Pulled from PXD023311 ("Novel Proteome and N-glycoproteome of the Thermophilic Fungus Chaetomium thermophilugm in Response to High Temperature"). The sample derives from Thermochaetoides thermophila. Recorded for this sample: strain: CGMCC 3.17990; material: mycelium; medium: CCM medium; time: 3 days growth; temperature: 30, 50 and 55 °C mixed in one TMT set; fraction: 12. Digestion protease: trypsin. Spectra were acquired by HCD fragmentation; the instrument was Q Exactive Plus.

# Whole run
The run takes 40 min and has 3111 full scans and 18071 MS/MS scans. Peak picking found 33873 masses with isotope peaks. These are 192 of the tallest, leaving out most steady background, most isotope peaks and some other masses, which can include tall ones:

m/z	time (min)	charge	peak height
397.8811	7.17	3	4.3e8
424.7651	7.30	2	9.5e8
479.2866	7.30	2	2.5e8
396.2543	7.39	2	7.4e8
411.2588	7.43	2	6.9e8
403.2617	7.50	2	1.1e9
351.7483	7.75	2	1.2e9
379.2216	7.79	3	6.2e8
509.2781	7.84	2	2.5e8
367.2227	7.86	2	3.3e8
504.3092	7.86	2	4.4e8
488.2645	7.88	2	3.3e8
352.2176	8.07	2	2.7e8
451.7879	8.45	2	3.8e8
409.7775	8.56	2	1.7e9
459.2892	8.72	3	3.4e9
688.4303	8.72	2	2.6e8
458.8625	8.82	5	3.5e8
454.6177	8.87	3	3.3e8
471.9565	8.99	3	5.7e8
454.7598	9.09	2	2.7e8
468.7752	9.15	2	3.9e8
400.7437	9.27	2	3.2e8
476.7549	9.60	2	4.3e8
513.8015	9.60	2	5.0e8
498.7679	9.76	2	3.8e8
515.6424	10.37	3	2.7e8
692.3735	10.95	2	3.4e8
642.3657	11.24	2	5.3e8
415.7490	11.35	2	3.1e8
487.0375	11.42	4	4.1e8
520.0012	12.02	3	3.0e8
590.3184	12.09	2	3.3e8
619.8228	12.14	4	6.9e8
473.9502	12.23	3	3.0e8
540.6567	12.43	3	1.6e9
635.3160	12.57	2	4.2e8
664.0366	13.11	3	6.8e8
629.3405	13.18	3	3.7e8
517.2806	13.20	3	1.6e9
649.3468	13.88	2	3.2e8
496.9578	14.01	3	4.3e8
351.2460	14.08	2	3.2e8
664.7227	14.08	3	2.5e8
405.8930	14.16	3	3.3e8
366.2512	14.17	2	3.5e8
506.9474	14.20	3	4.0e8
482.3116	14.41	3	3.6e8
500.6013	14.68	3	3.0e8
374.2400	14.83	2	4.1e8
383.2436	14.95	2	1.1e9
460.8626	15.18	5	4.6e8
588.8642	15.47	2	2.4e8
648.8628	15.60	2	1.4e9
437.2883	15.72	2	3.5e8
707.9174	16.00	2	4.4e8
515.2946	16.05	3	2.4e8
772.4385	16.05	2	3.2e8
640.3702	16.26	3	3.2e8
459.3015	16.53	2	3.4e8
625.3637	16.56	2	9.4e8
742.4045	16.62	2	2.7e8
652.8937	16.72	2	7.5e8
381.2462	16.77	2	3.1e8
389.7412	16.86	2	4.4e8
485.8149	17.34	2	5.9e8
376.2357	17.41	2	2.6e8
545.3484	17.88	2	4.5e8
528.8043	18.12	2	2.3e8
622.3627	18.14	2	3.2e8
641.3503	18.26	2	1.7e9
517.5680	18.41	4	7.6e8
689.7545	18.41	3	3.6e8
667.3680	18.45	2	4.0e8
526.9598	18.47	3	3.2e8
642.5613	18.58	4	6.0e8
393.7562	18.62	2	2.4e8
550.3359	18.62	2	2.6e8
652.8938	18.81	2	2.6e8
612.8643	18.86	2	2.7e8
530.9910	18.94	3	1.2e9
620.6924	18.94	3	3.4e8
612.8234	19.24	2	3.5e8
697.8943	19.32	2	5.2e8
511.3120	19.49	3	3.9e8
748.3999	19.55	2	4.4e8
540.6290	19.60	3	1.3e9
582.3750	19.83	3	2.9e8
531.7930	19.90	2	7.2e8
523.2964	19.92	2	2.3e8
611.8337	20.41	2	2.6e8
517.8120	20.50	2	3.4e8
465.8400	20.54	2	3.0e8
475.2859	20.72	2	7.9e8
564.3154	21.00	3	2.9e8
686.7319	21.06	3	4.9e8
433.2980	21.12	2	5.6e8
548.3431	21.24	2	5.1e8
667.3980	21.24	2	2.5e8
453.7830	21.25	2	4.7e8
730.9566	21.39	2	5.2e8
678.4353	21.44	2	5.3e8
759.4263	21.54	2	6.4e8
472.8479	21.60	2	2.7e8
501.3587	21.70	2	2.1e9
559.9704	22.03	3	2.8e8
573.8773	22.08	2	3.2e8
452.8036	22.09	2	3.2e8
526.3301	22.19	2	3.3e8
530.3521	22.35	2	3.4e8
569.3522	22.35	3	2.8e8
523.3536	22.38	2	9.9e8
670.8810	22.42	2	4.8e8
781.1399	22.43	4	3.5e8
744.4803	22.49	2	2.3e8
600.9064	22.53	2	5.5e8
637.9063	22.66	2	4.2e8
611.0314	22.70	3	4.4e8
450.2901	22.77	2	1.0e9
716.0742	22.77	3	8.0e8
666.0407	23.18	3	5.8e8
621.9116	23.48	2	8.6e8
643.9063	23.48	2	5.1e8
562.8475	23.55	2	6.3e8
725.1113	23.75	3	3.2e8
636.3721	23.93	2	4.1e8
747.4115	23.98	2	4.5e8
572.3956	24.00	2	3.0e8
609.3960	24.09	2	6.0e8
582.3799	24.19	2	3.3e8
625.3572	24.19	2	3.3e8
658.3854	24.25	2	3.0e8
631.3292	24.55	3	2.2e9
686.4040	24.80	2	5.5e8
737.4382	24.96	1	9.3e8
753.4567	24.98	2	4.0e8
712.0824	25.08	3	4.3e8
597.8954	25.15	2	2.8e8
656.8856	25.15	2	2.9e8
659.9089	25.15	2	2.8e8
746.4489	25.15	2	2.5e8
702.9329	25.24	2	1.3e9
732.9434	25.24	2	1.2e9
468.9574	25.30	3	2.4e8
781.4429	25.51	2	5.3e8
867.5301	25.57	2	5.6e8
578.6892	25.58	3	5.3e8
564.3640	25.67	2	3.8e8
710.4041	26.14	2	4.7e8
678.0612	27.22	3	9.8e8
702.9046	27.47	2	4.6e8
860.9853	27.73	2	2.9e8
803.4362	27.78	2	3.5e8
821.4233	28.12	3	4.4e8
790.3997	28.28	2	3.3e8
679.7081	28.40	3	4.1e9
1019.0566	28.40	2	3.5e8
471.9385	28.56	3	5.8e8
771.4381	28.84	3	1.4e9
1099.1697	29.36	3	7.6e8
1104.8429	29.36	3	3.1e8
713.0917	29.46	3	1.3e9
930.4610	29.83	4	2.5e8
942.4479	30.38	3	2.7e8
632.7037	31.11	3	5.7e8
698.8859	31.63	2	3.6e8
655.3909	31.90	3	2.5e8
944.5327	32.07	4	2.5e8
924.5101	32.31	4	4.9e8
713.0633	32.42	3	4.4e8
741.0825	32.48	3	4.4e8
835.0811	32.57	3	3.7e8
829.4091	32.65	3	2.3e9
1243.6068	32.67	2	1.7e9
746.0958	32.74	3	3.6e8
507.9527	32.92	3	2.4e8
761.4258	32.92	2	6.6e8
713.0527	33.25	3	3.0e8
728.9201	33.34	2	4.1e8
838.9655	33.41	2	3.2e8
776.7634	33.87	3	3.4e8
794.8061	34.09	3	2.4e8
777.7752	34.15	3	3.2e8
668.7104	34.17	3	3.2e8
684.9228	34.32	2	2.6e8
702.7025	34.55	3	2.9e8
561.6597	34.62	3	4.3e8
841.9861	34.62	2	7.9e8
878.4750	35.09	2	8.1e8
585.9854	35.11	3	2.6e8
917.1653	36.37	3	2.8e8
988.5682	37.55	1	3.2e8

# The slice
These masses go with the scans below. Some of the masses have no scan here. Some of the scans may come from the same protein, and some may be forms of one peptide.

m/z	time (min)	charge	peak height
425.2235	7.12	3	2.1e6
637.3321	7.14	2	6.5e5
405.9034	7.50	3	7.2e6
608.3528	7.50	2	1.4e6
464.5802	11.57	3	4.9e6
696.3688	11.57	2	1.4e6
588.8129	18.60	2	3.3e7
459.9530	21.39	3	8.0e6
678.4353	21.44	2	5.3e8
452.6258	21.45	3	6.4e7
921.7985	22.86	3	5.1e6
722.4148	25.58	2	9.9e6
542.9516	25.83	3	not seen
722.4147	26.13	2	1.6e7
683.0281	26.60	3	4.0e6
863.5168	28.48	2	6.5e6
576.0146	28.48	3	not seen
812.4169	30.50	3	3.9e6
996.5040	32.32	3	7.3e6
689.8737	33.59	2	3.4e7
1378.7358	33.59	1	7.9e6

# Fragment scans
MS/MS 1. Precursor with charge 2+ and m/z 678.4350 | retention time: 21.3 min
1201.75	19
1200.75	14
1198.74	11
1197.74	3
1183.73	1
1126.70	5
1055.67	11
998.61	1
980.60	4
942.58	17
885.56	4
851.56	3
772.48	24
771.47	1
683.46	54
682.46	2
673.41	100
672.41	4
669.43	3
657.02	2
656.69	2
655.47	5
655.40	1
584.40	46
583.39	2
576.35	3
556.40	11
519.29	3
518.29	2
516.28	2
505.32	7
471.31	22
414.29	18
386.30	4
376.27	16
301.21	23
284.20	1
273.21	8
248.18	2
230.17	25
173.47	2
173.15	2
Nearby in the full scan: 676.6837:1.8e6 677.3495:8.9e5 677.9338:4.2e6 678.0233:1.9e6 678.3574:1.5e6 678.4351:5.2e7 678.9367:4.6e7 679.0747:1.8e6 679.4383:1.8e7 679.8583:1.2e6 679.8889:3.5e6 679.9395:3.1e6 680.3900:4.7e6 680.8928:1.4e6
Leading candidate: [+229.1629]-ALGIVPAEK[+229.1629]
Probability: 99%
Alternatives: none close
From: Putative 60S ribosomal protein (CTHT_0070250, G0SHJ6, Chaetomium thermophilum)
Peak annotations:
y1	376.27
y2	505.32
y3	576.35
y4	673.41
y5	772.48
y6	885.56
y7	942.58
y8	1055.67
b1	301.21
b2	414.29
b3	471.31
b4	584.40
b5	683.46
b7	851.56
b8	980.60
y4-H2O	655.40
a1	273.21
a2	386.30
a4	556.40
a5	655.47
precursor-H2O^2	669.43
int(LGI)	284.20
tag ion	230.17

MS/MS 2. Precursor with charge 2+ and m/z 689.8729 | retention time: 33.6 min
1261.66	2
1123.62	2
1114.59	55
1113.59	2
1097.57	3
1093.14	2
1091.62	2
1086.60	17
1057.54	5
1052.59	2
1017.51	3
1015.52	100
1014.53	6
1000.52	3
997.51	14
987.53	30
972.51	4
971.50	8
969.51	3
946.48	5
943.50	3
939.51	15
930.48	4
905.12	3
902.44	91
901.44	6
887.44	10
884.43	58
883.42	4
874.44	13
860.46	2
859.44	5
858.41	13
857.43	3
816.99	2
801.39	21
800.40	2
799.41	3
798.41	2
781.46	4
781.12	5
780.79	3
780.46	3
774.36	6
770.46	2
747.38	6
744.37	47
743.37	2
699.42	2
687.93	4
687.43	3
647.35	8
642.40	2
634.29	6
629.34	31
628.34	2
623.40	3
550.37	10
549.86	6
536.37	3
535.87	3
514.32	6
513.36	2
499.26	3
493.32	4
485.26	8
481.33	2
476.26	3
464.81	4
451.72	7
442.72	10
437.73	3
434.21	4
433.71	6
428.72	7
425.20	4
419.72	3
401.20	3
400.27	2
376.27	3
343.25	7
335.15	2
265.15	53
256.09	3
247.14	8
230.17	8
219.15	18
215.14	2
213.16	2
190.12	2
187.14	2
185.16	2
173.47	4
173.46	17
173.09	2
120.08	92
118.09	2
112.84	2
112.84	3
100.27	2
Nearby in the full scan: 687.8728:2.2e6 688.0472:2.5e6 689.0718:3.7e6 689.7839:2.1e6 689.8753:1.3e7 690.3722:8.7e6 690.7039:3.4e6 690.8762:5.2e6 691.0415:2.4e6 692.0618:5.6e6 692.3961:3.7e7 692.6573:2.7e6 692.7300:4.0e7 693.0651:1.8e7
Leading candidate: [+229.1629]-IGNDN[+0.9840]GTLVFV
Probability: 99%
Alternatives: none close
From: LysM domain-containing protein (CTHT_0025200, G0S5W8, Chaetomium thermophilum)
Peak annotations:
y1	118.09
y2	265.15
b1	343.25
b2	400.27
b3	514.32
b4	629.34
b5	744.37
b6	801.39
b7	902.44
b8	1015.52
b9	1114.59
b10	1261.66
y2-H2O	247.14
b7-H2O	884.43
b8-H2O	997.51
a7	874.44
a8	987.53
a9	1086.60
int(LV-CO)	185.16
int(TL-CO)	187.14
int(LV)	213.16
int(TL)	215.14
immonium F	120.08
tag ion	230.17

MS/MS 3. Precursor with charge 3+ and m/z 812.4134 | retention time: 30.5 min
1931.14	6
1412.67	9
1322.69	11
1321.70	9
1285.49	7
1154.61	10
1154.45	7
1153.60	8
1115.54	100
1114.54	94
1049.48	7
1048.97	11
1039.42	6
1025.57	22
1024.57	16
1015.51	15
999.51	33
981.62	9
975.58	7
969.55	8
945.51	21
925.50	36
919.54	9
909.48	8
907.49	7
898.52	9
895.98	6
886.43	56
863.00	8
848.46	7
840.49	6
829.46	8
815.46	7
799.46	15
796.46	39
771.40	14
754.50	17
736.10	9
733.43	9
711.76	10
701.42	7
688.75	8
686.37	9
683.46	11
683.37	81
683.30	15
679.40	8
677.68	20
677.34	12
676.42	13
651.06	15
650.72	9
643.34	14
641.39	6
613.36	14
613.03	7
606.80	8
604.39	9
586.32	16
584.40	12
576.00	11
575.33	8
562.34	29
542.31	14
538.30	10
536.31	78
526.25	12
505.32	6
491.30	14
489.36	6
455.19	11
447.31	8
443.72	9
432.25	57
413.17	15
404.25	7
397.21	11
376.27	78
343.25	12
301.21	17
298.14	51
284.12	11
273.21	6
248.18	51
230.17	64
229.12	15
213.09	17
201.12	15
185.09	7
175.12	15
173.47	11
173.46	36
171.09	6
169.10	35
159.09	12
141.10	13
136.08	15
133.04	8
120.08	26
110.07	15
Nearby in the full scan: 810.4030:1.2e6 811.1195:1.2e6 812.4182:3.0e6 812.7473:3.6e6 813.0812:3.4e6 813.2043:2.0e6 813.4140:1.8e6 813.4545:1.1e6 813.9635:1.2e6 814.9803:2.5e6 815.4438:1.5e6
Leading candidate: [+229.1629]-AMPGGQDIDPAEVELFC[+57.0215]K[+229.1629]
Probability: 99%
Alternatives: none close
From: NEDD8-activating enzyme E1 regulatory subunit (CTHT_0033830, G0S5W2, Chaetomium thermophilum)
Peak annotations:
y1	376.27
y2	536.31
y3	683.37
y4	796.46
y5	925.50
y6	1024.57
y7	1153.60
y9	1321.70
b1	301.21
b2	432.25
b4	586.32
b5	643.34
b6	771.40
b7	886.43
b8	999.51
b9	1114.54
y5-H2O	907.49
a1	273.21
a2	404.25
int(DPA)	284.12
int(PAE)	298.14
int(IDPA)	397.21
int(DPAE)	413.17
int(PGGQD)	455.19
int(PAEVE)	526.25
immonium F	120.08
immonium C(cam)	133.04
tag ion	230.17
b9 13C	1115.54
y7 13C	1154.61
y9 13C	1322.69

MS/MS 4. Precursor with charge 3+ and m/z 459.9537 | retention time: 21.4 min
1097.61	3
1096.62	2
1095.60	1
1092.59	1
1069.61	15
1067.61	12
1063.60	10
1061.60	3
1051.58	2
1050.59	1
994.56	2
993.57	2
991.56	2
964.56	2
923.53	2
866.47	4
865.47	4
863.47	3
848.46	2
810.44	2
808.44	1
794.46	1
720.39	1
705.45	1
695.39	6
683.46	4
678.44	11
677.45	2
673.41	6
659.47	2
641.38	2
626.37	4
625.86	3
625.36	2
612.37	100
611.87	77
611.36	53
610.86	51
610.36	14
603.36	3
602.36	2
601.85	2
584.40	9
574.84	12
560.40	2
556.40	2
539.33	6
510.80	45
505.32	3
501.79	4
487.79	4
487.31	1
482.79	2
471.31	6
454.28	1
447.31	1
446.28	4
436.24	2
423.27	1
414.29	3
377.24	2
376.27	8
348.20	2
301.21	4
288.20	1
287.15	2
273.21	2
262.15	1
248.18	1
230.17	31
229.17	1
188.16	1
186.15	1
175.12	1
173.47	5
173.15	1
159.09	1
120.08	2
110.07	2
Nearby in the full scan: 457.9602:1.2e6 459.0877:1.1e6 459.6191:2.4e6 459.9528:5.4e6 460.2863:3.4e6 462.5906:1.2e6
Leading candidate: [+229.1629]-ALGIVPAEK[+229.1629] with a sodium ion in place of a proton (+21.982 Da); the site is not settled
Probability: 40%
Alternatives: none close
From: Putative 60S ribosomal protein (CTHT_0070250, G0SHJ6, Chaetomium thermophilum), if the peptide is right
Peak annotations:
y1	376.27
y4	695.39
y4^2	348.20
y5	794.46
y7	964.56
y7^2	482.79
y8^2	539.33
b1	301.21
b2	414.29
b3	471.31
b4	584.40
b5	683.46
a1	273.21
a4	556.40
tag ion	230.17

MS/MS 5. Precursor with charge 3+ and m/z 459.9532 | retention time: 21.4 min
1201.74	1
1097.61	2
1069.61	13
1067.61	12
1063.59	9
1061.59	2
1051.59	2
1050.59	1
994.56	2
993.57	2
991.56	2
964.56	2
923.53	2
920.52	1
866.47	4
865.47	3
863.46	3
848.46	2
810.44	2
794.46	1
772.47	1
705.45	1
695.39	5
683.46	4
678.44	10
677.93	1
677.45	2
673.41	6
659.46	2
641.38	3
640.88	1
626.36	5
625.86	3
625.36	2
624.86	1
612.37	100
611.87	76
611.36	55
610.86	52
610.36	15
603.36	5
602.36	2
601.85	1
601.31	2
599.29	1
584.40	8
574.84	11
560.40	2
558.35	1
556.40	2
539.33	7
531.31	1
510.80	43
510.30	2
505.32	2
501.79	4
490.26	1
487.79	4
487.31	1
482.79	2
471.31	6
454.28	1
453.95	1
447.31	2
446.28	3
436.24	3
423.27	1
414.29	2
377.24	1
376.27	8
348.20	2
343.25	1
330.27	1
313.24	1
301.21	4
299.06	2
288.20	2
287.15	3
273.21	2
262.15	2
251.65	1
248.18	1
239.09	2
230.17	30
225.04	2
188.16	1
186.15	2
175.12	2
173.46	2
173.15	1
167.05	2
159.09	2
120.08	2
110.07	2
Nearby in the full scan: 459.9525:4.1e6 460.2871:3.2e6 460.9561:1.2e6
Leading candidate: [+229.1629]-ALGIVPAEK[+229.1629] with a sodium ion in place of a proton (+21.982 Da) (unlocalised)
Probability: 40%
Alternatives: none close
From: Putative 60S ribosomal protein (CTHT_0070250, G0SHJ6, Chaetomium thermophilum), if the peptide is right
Peak annotations:
y1	376.27
y4	695.39
y4^2	348.20
y5	794.46
y6^2	454.28
y7	964.56
y7^2	482.79
y8^2	539.33
b1	301.21
b2	414.29
b3	471.31
b4	584.40
b5	683.46
a1	273.21
a4	556.40
precursor-H2O^3	453.95
tag ion	230.17

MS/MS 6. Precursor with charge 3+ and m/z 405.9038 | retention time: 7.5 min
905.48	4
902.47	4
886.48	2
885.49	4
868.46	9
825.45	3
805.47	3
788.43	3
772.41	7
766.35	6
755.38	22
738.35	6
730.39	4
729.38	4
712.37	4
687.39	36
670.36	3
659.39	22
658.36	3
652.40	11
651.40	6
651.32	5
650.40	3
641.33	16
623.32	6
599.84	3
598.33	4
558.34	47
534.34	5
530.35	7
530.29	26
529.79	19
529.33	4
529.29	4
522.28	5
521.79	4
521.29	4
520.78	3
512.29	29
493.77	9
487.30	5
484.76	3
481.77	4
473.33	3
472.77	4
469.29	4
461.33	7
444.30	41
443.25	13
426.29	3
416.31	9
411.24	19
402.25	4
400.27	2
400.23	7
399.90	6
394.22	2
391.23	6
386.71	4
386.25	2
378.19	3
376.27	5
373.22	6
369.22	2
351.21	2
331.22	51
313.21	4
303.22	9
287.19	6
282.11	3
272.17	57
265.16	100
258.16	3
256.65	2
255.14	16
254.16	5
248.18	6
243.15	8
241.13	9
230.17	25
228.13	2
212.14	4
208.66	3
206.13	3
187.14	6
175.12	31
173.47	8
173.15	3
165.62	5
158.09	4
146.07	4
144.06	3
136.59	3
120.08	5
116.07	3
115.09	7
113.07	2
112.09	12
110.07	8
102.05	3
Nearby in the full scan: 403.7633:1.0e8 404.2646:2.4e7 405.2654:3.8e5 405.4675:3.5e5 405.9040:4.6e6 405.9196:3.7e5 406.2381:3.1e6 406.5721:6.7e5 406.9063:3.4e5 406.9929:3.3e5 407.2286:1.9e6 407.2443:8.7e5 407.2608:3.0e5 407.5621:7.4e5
Leading candidate: [+229.1629]-TLNETRPR
Probability: 99%
Alternatives: none close
From: Uncharacterized protein (CTHT_0024800, G0S5M5, Chaetomium thermophilum)
Peak annotations:
y1	175.12
y2	272.17
y2^2	136.59
y4^2	265.16
y5	658.36
y6	772.41
y6^2	386.71
y7	885.49
y7^2	443.25
b1	331.22
b2	444.30
b3	558.34
b4	687.39
b5	788.43
b6^2	472.77
y1-NH3	158.09
y2-H2O	254.16
y2-NH3	255.14
y3-NH3	411.24
y3-NH3^2	206.13
y4-NH3	512.29
y4-NH3^2	256.65
y5-NH3	641.33
y6-NH3	755.38
y6-NH3^2	378.19
y7-NH3	868.46
b2-H2O	426.29
b4-NH3	670.36
a1	303.22
a2	416.31
a3	530.35
a4	659.39
precursor-H2O^3	399.90
precursor-NH3^3	400.23
int(LN)	228.13
int(TR)	258.16
immonium E	102.05
immonium R-NH3	112.09
tag ion	230.17

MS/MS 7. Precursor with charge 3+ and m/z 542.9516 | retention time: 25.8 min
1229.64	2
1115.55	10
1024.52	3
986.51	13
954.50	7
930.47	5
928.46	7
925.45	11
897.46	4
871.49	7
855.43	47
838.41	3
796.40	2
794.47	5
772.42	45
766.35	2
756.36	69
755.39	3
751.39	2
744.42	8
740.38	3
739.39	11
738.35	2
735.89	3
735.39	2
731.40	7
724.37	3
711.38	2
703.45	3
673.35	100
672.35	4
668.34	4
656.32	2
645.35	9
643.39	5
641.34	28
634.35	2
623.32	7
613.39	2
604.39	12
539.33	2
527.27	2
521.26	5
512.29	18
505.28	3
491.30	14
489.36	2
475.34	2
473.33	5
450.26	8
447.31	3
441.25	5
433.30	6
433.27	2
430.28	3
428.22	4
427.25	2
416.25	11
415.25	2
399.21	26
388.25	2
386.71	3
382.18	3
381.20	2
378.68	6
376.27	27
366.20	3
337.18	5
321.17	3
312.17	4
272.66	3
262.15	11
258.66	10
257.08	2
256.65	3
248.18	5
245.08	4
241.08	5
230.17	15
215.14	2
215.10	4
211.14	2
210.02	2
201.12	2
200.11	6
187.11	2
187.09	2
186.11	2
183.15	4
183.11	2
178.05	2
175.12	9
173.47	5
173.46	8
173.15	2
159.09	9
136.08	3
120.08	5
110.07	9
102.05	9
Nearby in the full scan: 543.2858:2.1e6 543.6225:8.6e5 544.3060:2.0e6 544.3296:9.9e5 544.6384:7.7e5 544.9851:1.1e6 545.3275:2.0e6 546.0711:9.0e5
Leading candidate: [+229.1629]-WQEVVDEIHSR
Probability: 99%
Alternatives: none close
From: alpha-1,3-glucan synthase (CTHT_0020670, G0S3E0, Chaetomium thermophilum)
Peak annotations:
y1	175.12
y2	262.15
y3	399.21
y3^2	200.11
y4	512.29
y4^2	256.65
y5	641.34
y5^2	321.17
y6	756.36
y6^2	378.68
y7	855.43
y7^2	428.22
y8	954.50
b1	416.25
b3	673.35
b4	772.42
b5	871.49
b6	986.51
b7	1115.55
y3-H2O	381.20
y3-NH3	382.18
y5-H2O	623.32
y5-H2O^2	312.17
y6-H2O	738.35
y7-NH3	838.41
b3-NH3	656.32
b4-NH3	755.39
a1	388.25
a3	645.35
a4	744.42
int(VD-CO)	187.11
int(VD)	215.10
int(DE)	245.08
immonium E	102.05
immonium H	110.07
immonium W	159.09
tag ion	230.17

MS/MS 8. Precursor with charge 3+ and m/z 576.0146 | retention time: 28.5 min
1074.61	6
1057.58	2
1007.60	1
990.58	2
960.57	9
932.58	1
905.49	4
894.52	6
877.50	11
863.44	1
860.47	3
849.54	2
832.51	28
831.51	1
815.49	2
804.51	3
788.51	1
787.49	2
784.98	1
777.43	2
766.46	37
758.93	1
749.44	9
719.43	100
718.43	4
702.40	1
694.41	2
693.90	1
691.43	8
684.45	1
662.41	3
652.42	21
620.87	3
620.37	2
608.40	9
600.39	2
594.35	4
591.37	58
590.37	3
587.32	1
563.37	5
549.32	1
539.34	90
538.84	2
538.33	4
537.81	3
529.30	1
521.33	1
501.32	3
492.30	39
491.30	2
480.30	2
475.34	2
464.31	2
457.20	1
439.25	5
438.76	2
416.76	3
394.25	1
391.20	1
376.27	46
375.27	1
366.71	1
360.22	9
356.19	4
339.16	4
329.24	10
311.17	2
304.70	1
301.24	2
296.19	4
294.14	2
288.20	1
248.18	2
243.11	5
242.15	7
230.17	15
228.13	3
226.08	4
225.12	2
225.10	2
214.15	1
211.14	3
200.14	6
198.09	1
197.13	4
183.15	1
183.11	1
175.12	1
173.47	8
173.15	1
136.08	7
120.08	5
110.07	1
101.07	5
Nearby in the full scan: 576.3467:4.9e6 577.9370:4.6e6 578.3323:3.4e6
Leading candidate: [+229.1629]-VYVQLQNLYK[+229.1629]
Probability: 99%
Alternatives: none close
From: NEDD8-activating enzyme E1 regulatory subunit (CTHT_0033830, G0S5W2, Chaetomium thermophilum)
Peak annotations:
y1	376.27
y2	539.34
y3	652.42
y4	766.46
y5	894.52
y6	1007.60
b1	329.24
b2	492.30
b3	591.37
b4	719.43
b5	832.51
b6	960.57
b7	1074.61
y2-H2O	521.33
y4-NH3	749.44
y5-NH3	877.50
y5-NH3^2	439.25
y6-NH3	990.58
b4-NH3	702.40
b5-NH3	815.49
b7-NH3	1057.58
a1	301.24
a2	464.31
a3	563.37
a4	691.43
a5	804.51
a6	932.58
int(VQ-CO)	200.14
int(QL-CO)	214.15
int(VQ)	228.13
int(QL)	242.15
int(QN)	243.11
int(LQN)	356.19
int(YVQ)	391.20
immonium Q	101.07
immonium Y	136.08
tag ion	230.17

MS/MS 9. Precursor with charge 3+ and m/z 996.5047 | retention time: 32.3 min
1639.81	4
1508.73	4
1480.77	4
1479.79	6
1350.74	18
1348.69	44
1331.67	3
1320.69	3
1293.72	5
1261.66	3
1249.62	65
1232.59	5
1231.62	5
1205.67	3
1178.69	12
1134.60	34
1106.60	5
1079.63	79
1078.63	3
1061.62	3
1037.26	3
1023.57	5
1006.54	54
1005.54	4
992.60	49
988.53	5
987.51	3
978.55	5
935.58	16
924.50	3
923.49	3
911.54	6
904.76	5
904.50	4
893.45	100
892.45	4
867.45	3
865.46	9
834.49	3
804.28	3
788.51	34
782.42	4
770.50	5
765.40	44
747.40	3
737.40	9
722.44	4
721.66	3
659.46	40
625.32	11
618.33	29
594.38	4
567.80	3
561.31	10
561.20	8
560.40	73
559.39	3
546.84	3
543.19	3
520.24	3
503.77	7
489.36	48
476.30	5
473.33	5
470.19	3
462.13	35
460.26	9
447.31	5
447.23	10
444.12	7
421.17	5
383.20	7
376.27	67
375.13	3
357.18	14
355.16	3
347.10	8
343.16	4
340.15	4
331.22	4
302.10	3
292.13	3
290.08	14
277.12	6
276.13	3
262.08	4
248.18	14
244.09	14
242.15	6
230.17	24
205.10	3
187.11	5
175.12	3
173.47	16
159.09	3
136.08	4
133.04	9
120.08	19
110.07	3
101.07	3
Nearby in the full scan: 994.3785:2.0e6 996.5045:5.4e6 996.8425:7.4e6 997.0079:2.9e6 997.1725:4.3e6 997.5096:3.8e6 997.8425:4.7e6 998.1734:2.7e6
Leading candidate: [+229.1629]-TETGFQLQDVC[+57.0215]EGDVSGFEVALK[+229.1629]
Probability: 99%
Alternatives: none close
From: Nucleoporin POM152 (POM152, G0SB44, Chaetomium thermophilum)
Peak annotations:
y1	376.27
y2	489.36
y3	560.40
y4	659.46
y5	788.51
y6	935.58
y7	992.60
y8	1079.63
y9	1178.69
y10	1293.72
y11	1350.74
y12	1479.79
y13	1639.81
b1	331.22
b2	460.26
b3	561.31
b4	618.33
b5	765.40
b6	893.45
b7	1006.54
b8	1134.60
b9	1249.62
b10	1348.69
b11	1508.73
y5-H2O	770.50
y8-H2O	1061.62
b7-H2O	988.53
b9-H2O	1231.62
b9-NH3	1232.59
b10-NH3	1331.67
a5	737.40
a6	865.46
a7	978.55
a8	1106.60
int(VS)	187.11
int(GF)	205.10
int(QL)	242.15
int(QD)	244.09
int(C[+57.0215]E-CO)	262.08
int(FQ)	276.13
int(FE)	277.12
int(C[+57.0215]E)	290.08
int(SGF)	292.13
int(EGD)	302.10
int(QDV)	343.16
int(C[+57.0215]EG)	347.10
int(LQD)	357.18
int(DVC[+57.0215])	375.13
int(SGFE)	421.17
int(C[+57.0215]EGD)	462.13
immonium Q	101.07
immonium F	120.08
immonium C(cam)	133.04
tag ion	230.17

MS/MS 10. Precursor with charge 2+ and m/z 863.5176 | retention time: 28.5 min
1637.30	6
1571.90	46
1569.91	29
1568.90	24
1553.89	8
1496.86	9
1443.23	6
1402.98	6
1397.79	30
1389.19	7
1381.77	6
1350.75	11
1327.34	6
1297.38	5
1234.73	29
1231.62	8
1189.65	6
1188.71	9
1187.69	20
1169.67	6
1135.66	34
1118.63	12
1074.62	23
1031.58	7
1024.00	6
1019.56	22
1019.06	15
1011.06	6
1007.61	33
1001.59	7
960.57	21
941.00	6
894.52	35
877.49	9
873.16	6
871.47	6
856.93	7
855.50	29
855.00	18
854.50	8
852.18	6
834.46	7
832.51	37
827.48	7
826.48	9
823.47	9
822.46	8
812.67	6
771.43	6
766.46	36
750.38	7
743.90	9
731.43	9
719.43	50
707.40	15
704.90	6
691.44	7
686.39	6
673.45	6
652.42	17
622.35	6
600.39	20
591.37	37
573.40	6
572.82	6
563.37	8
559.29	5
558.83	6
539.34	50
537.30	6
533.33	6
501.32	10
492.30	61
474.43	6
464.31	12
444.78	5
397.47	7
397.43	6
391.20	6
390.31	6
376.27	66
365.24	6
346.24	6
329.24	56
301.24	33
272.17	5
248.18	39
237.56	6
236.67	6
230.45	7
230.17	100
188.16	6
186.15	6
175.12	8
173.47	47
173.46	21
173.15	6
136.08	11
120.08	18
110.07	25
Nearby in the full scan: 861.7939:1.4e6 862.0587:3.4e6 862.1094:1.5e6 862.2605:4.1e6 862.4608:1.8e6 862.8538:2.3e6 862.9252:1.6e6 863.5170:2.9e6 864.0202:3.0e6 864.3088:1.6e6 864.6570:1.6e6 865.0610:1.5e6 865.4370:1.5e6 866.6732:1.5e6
The same neutral mass as scan 8, at another charge and at about the same time. The peaks in common include that scan's b6, b7, y1, y2, y3, y4, y5 and y6.
Leading candidate: [+229.1629]-VYVQLQNLYK[+229.1629]
Probability: 99%
Alternatives: none close
From: NEDD8-activating enzyme E1 regulatory subunit (CTHT_0033830, G0S5W2, Chaetomium thermophilum)
Peak annotations:
y1	376.27
y2	539.34
y3	652.42
y4	766.46
y5	894.52
y6	1007.61
y7	1135.66
y8	1234.73
y9	1397.79
b1	329.24
b2	492.30
b3	591.37
b4	719.43
b5	832.51
b6	960.57
b7	1074.62
b8	1187.69
b9	1350.75
y5-NH3	877.49
y7-NH3	1118.63
a1	301.24
a2	464.31
a3	563.37
a4	691.44
precursor-NH3^2	855.00
int(YVQ)	391.20
immonium Y	136.08
tag ion	230.17
precursor-NH3^2 13C	855.50

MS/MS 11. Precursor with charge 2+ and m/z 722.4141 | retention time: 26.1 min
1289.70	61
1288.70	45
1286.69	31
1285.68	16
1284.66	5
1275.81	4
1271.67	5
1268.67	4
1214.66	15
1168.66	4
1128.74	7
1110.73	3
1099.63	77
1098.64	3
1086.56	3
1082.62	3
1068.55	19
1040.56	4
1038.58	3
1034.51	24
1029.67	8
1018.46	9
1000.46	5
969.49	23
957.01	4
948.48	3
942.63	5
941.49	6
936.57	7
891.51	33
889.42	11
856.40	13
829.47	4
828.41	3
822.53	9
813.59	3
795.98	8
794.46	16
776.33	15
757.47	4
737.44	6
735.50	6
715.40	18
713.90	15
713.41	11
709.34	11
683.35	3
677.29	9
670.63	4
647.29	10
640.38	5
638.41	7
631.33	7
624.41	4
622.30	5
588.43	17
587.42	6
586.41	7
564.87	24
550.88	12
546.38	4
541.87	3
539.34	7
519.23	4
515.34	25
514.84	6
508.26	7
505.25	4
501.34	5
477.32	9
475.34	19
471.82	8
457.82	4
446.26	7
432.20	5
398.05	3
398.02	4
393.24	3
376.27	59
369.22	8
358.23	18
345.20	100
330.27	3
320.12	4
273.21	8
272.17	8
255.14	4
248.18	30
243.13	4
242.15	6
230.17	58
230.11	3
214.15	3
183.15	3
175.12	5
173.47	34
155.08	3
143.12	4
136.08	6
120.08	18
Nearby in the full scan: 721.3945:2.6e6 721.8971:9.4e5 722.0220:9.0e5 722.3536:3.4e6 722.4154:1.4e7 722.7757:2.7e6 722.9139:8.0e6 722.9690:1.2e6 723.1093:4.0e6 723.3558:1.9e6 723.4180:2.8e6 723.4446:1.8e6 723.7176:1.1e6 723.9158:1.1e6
Leading candidate: [+229.1629]-N[+0.9840]YNSFLVK[+229.1629]
Probability: 99%
Alternatives: none close
From: Putative 60S ribosomal protein (CTHT_0070250, G0SHJ6, Chaetomium thermophilum)
Peak annotations:
y1	376.27
y2	475.34
y3	588.43
y4	735.50
y5	822.53
y6	936.57
y7	1099.63
b1	345.20
b2	508.26
b3	622.30
b4	709.34
b5	856.40
b6	969.49
b7	1068.55
a5	828.41
a6	941.49
a7	1040.56
precursor-H2O^2	713.41
precursor-NH3^2	713.90
immonium F	120.08
immonium Y	136.08
tag ion	230.17

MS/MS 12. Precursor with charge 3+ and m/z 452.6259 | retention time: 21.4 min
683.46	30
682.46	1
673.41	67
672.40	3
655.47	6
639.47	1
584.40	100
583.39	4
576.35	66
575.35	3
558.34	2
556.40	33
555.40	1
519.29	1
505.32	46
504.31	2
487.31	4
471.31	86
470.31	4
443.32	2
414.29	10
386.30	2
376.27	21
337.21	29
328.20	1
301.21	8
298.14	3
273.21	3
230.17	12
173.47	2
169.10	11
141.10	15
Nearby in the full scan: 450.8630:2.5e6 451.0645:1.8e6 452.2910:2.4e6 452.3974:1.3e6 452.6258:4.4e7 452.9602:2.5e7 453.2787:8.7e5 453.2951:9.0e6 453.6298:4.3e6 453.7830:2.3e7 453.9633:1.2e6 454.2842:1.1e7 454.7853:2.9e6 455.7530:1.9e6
Same neutral mass as scan 1, at another charge and at about the same time. The peaks in common include scan 1's b2, b3, b4, b5, y1, y2, y3 and y4.
Leading candidate: [+229.1629]-ALGIVPAEK[+229.1629]
Probability: 99%
Alternatives: none close
From: Putative 60S ribosomal protein (CTHT_0070250, G0SHJ6, Chaetomium thermophilum)
Peak annotations:
y1	376.27
y2	505.32
y3	576.35
y4	673.41
y4^2	337.21
b1	301.21
b2	414.29
b3	471.31
b4	584.40
b5	683.46
y2-H2O	487.31
y3-H2O	558.34
y4-H2O^2	328.20
a1	273.21
a2	386.30
a3	443.32
a4	556.40
a5	655.47
int(PA-CO)	141.10
int(PA)	169.10
int(PAE)	298.14
tag ion	230.17

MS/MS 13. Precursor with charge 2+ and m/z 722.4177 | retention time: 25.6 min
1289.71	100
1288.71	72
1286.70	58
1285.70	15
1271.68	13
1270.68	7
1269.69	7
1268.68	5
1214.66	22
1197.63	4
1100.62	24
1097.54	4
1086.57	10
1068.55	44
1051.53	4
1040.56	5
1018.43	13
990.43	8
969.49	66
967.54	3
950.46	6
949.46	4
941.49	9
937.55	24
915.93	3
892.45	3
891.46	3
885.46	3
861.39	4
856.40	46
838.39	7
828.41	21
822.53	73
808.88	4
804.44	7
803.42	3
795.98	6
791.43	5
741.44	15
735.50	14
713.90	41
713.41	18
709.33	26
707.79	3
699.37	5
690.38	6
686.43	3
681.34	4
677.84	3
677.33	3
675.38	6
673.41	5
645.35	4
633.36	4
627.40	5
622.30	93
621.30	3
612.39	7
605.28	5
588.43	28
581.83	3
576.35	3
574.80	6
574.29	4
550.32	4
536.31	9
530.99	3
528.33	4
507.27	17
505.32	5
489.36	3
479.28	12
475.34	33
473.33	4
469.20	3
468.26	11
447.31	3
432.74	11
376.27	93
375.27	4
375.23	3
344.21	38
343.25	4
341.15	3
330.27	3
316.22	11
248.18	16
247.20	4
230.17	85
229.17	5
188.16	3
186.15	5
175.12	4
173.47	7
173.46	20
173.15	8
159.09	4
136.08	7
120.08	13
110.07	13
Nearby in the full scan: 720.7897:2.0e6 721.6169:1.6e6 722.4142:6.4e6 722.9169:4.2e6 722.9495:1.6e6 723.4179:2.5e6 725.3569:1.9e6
Same precursor as scan 11. A modification may sit on another residue here, which would move the fragments between the two sites. Recurring here: that scan's b5, b6, b7, y1, y2, y3, y4 and y5.
Leading candidate: [+229.1629]-NYN[+0.9840]SFLVK[+229.1629]
Probability: 99%
Alternatives: none close
From: Putative 60S ribosomal protein (CTHT_0070250, G0SHJ6, Chaetomium thermophilum)
Peak annotations:
y1	376.27
y2	475.34
y3	588.43
y4	735.50
y5	822.53
y6	937.55
y7	1100.62
b1	344.21
b2	507.27
b3	622.30
b4	709.33
b5	856.40
b6	969.49
b7	1068.55
b3-NH3	605.28
b5-H2O	838.39
b7-NH3	1051.53
a1	316.22
a2	479.28
a4	681.34
a5	828.41
a6	941.49
a7	1040.56
precursor-H2O^2	713.41
precursor-NH3^2	713.90
immonium F	120.08
immonium Y	136.08
tag ion	230.17

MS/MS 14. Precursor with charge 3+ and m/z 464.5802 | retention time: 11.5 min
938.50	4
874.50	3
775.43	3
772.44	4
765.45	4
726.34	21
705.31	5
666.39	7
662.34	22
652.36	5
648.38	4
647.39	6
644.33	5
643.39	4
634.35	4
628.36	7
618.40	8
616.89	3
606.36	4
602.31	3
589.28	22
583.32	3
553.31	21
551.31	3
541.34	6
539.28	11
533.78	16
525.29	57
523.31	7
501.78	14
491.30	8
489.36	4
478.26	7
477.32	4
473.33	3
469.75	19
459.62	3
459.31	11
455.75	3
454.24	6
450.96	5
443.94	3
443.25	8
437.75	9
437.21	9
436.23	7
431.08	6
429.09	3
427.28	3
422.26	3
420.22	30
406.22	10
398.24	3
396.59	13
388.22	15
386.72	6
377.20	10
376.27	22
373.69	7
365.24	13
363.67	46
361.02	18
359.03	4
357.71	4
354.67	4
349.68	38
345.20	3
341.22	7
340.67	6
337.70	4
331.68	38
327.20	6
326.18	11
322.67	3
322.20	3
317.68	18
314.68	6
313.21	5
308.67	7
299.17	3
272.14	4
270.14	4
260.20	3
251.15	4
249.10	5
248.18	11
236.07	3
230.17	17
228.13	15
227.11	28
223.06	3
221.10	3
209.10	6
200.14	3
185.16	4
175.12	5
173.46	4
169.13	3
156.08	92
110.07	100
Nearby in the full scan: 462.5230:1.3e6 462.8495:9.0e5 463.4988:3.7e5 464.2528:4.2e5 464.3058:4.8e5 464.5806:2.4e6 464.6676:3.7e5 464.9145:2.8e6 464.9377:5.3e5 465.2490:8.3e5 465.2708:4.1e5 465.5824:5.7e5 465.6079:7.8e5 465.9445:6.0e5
Leading candidate: [+229.1629]-M[+15.9949]PDHLVQVAH
Probability: 99%
Alternatives: none close
From: Uncharacterized protein (CTHT_0024800, G0S5M5, Chaetomium thermophilum)
Peak annotations:
y1	156.08
y2	227.11
y3	326.18
y4	454.24
y5	553.31
y6	666.39
b1	377.20
b3	589.28
b4	726.34
b4^2	363.67
b5^2	420.22
b6	938.50
b6^2	469.75
b7^2	533.78
b8^2	583.32
y2-H2O	209.10
y4-H2O	436.23
y4-NH3	437.21
b3-CH4SO	525.29
b4-CH4SO	662.34
b4-H2O^2	354.67
b5-CH4SO	775.43
b6-CH4SO	874.50
precursor-CH4SO^3	443.25
int(VQ-CO)	200.14
int(VQ)	228.13
int(HL)	251.15
int(QVA)	299.17
int(VQV)	327.20
int(LVQ)	341.22
int(VQVA)	398.24
immonium H	110.07
tag ion	230.17

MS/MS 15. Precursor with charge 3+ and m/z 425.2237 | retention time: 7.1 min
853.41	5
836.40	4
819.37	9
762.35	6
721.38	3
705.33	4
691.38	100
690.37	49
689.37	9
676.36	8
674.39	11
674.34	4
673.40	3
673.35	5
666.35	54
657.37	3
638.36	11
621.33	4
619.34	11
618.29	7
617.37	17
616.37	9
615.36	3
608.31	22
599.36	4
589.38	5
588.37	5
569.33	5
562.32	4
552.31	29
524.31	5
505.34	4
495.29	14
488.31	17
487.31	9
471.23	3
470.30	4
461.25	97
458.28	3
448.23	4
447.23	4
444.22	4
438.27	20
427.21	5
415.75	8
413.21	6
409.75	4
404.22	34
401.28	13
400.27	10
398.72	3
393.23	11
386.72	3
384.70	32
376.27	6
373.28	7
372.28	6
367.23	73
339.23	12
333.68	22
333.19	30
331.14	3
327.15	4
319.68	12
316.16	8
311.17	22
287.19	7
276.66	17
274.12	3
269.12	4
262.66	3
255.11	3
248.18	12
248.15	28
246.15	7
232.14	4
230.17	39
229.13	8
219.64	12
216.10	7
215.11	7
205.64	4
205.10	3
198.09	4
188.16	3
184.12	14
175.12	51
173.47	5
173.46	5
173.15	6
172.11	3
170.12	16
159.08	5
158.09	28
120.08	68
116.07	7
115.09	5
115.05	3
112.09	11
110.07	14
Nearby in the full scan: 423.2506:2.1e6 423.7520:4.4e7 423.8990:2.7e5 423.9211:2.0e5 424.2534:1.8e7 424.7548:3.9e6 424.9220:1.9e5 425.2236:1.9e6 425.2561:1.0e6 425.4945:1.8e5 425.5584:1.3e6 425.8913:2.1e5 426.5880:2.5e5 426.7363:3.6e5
Leading candidate: [+229.1629]-HAGGNFGASAR
Probability: 99%
Alternatives: none close
From: LysM domain-containing protein (CTHT_0025200, G0S5W8, Chaetomium thermophilum)
Peak annotations:
y1	175.12
y2	246.15
y3	333.19
y4	404.22
y5	461.25
y6	608.31
y9	836.40
b1	367.23
b1^2	184.12
b2	438.27
b2^2	219.64
b3	495.29
b3^2	248.15
b4	552.31
b4^2	276.66
b5	666.35
b5^2	333.68
y1-NH3	158.09
y2-NH3	229.13
y3-NH3	316.16
y5-NH3	444.22
y7-NH3	705.33
y8-NH3	762.35
y9-NH3	819.37
b7-NH3	853.41
b7-NH3^2	427.21
a1	339.23
a4	524.31
a5	638.36
int(GG)	115.05
int(AS)	159.08
int(GAS-H2O)	198.09
int(FG)	205.10
int(GAS)	216.10
immonium H	110.07
immonium R-NH3	112.09
immonium F	120.08
tag ion	230.17

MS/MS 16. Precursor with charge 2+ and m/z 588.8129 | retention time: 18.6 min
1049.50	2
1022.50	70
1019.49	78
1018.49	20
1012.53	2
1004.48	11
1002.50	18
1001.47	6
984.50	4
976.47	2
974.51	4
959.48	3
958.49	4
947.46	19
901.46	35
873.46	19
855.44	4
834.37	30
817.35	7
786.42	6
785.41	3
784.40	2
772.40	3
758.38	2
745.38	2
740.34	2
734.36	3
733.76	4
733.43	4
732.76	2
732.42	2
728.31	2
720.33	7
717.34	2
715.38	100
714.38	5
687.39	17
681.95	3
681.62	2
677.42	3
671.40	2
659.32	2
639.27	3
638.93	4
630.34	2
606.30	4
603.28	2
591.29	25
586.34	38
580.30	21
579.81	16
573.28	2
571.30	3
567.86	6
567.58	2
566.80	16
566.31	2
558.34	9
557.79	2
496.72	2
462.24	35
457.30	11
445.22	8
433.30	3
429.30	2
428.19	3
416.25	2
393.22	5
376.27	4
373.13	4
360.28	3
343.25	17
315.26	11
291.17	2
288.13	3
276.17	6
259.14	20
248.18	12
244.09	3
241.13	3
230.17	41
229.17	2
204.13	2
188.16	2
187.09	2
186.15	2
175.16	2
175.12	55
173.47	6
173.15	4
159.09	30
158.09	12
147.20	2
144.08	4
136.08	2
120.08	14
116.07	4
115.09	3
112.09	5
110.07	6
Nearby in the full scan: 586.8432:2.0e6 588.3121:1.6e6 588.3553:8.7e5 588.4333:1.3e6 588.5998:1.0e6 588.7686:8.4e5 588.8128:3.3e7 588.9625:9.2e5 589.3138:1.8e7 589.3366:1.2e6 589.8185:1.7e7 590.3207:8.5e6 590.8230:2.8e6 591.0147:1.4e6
Leading candidate: [+229.1629]-LNEEWTR
Probability: 99%
Alternatives: none close
From: enoyl-[acyl-carrier-protein] reductase (CTHT_0013250, G0S1D9, Chaetomium thermophilum)
Peak annotations:
y1	175.12
y2	276.17
y3	462.24
y4	591.29
y5	720.33
y6	834.37
b1	343.25
b2	457.30
b3	586.34
b4	715.38
b5	901.46
b6	1002.50
y1-NH3	158.09
y2-NH3	259.14
y3-NH3	445.22
y4-H2O	573.28
y6-NH3	817.35
b6-H2O	984.50
a1	315.26
a2	429.30
a3	558.34
a4	687.39
a5	873.46
a6	974.51
precursor-H2O^2	579.81
precursor-NH3^2	580.30
int(NE)	244.09
int(WT)	288.13
int(NEE)	373.13
immonium R-NH3	112.09
immonium W	159.09
tag ion	230.17

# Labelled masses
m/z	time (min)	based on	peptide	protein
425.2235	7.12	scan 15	[+229.1629]-HAGGNFGASAR	LysM domain-containing protein (G0S5W8)
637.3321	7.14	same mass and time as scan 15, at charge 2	[+229.1629]-HAGGNFGASAR	LysM domain-containing protein (G0S5W8)
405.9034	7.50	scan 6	[+229.1629]-TLNETRPR	Uncharacterized protein (G0S5M5)
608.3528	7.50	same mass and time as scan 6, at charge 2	[+229.1629]-TLNETRPR	Uncharacterized protein (G0S5M5)
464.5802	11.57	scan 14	[+229.1629]-M[+15.9949]PDHLVQVAH	Uncharacterized protein (G0S5M5)
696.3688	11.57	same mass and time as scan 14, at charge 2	[+229.1629]-M[+15.9949]PDHLVQVAH	Uncharacterized protein (G0S5M5)
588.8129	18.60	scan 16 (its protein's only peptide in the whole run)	[+229.1629]-LNEEWTR	enoyl-[acyl-carrier-protein] reductase (G0S1D9) (rests on one peptide)
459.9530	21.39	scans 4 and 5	[+229.1629]-ALGIVPAEK[+229.1629] with a sodium ion in place of a proton (+21.982 Da) (unlocalised) (only a guess)	Putative 60S ribosomal protein (G0SHJ6), if the peptide is right
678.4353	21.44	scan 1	[+229.1629]-ALGIVPAEK[+229.1629]	Putative 60S ribosomal protein (G0SHJ6)
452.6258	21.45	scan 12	[+229.1629]-ALGIVPAEK[+229.1629]	Putative 60S ribosomal protein (G0SHJ6)
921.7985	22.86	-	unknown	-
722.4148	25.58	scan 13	[+229.1629]-NYN[+0.9840]SFLVK[+229.1629]	Putative 60S ribosomal protein (G0SHJ6)
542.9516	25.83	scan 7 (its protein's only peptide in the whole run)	[+229.1629]-WQEVVDEIHSR	alpha-1,3-glucan synthase (G0S3E0) (rests on one peptide)
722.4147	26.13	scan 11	[+229.1629]-N[+0.9840]YNSFLVK[+229.1629]	Putative 60S ribosomal protein (G0SHJ6)
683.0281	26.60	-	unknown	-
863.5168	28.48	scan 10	[+229.1629]-VYVQLQNLYK[+229.1629]	NEDD8-activating enzyme E1 regulatory subunit (G0S5W2)
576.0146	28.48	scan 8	[+229.1629]-VYVQLQNLYK[+229.1629]	NEDD8-activating enzyme E1 regulatory subunit (G0S5W2)
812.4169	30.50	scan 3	[+229.1629]-AMPGGQDIDPAEVELFC[+57.0215]K[+229.1629]	NEDD8-activating enzyme E1 regulatory subunit (G0S5W2)
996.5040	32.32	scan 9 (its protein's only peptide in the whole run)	[+229.1629]-TETGFQLQDVC[+57.0215]EGDVSGFEVALK[+229.1629]	POM152 (rests on one peptide)
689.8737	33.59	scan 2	[+229.1629]-IGNDN[+0.9840]GTLVFV	LysM domain-containing protein (G0S5W8)
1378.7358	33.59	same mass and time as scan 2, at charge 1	[+229.1629]-IGNDN[+0.9840]GTLVFV	LysM domain-containing protein (G0S5W8)

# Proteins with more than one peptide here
- Scans 1, 11, 12 and 13: 2 peptides of Putative 60S ribosomal protein (CTHT_0070250, G0SHJ6, Chaetomium thermophilum). These scans cover residues 15-22 and 51-59 of its 147 residues. Scans 4 and 5 may belong here too.
- Scans 2 and 15: 2 peptides of LysM domain-containing protein (CTHT_0025200, G0S5W8, Chaetomium thermophilum). These scans cover residues 274-284 and 317-327 of its 327 residues.
- Scans 3, 8 and 10: 2 peptides of NEDD8-activating enzyme E1 regulatory subunit (CTHT_0033830, G0S5W2, Chaetomium thermophilum). These scans cover residues 350-359 and 375-392 of its 537 residues.
- Scans 6 and 14: 2 peptides of Uncharacterized protein (CTHT_0024800, G0S5M5, Chaetomium thermophilum). These scans cover residues 324-331 and 359-368 of its 447 residues.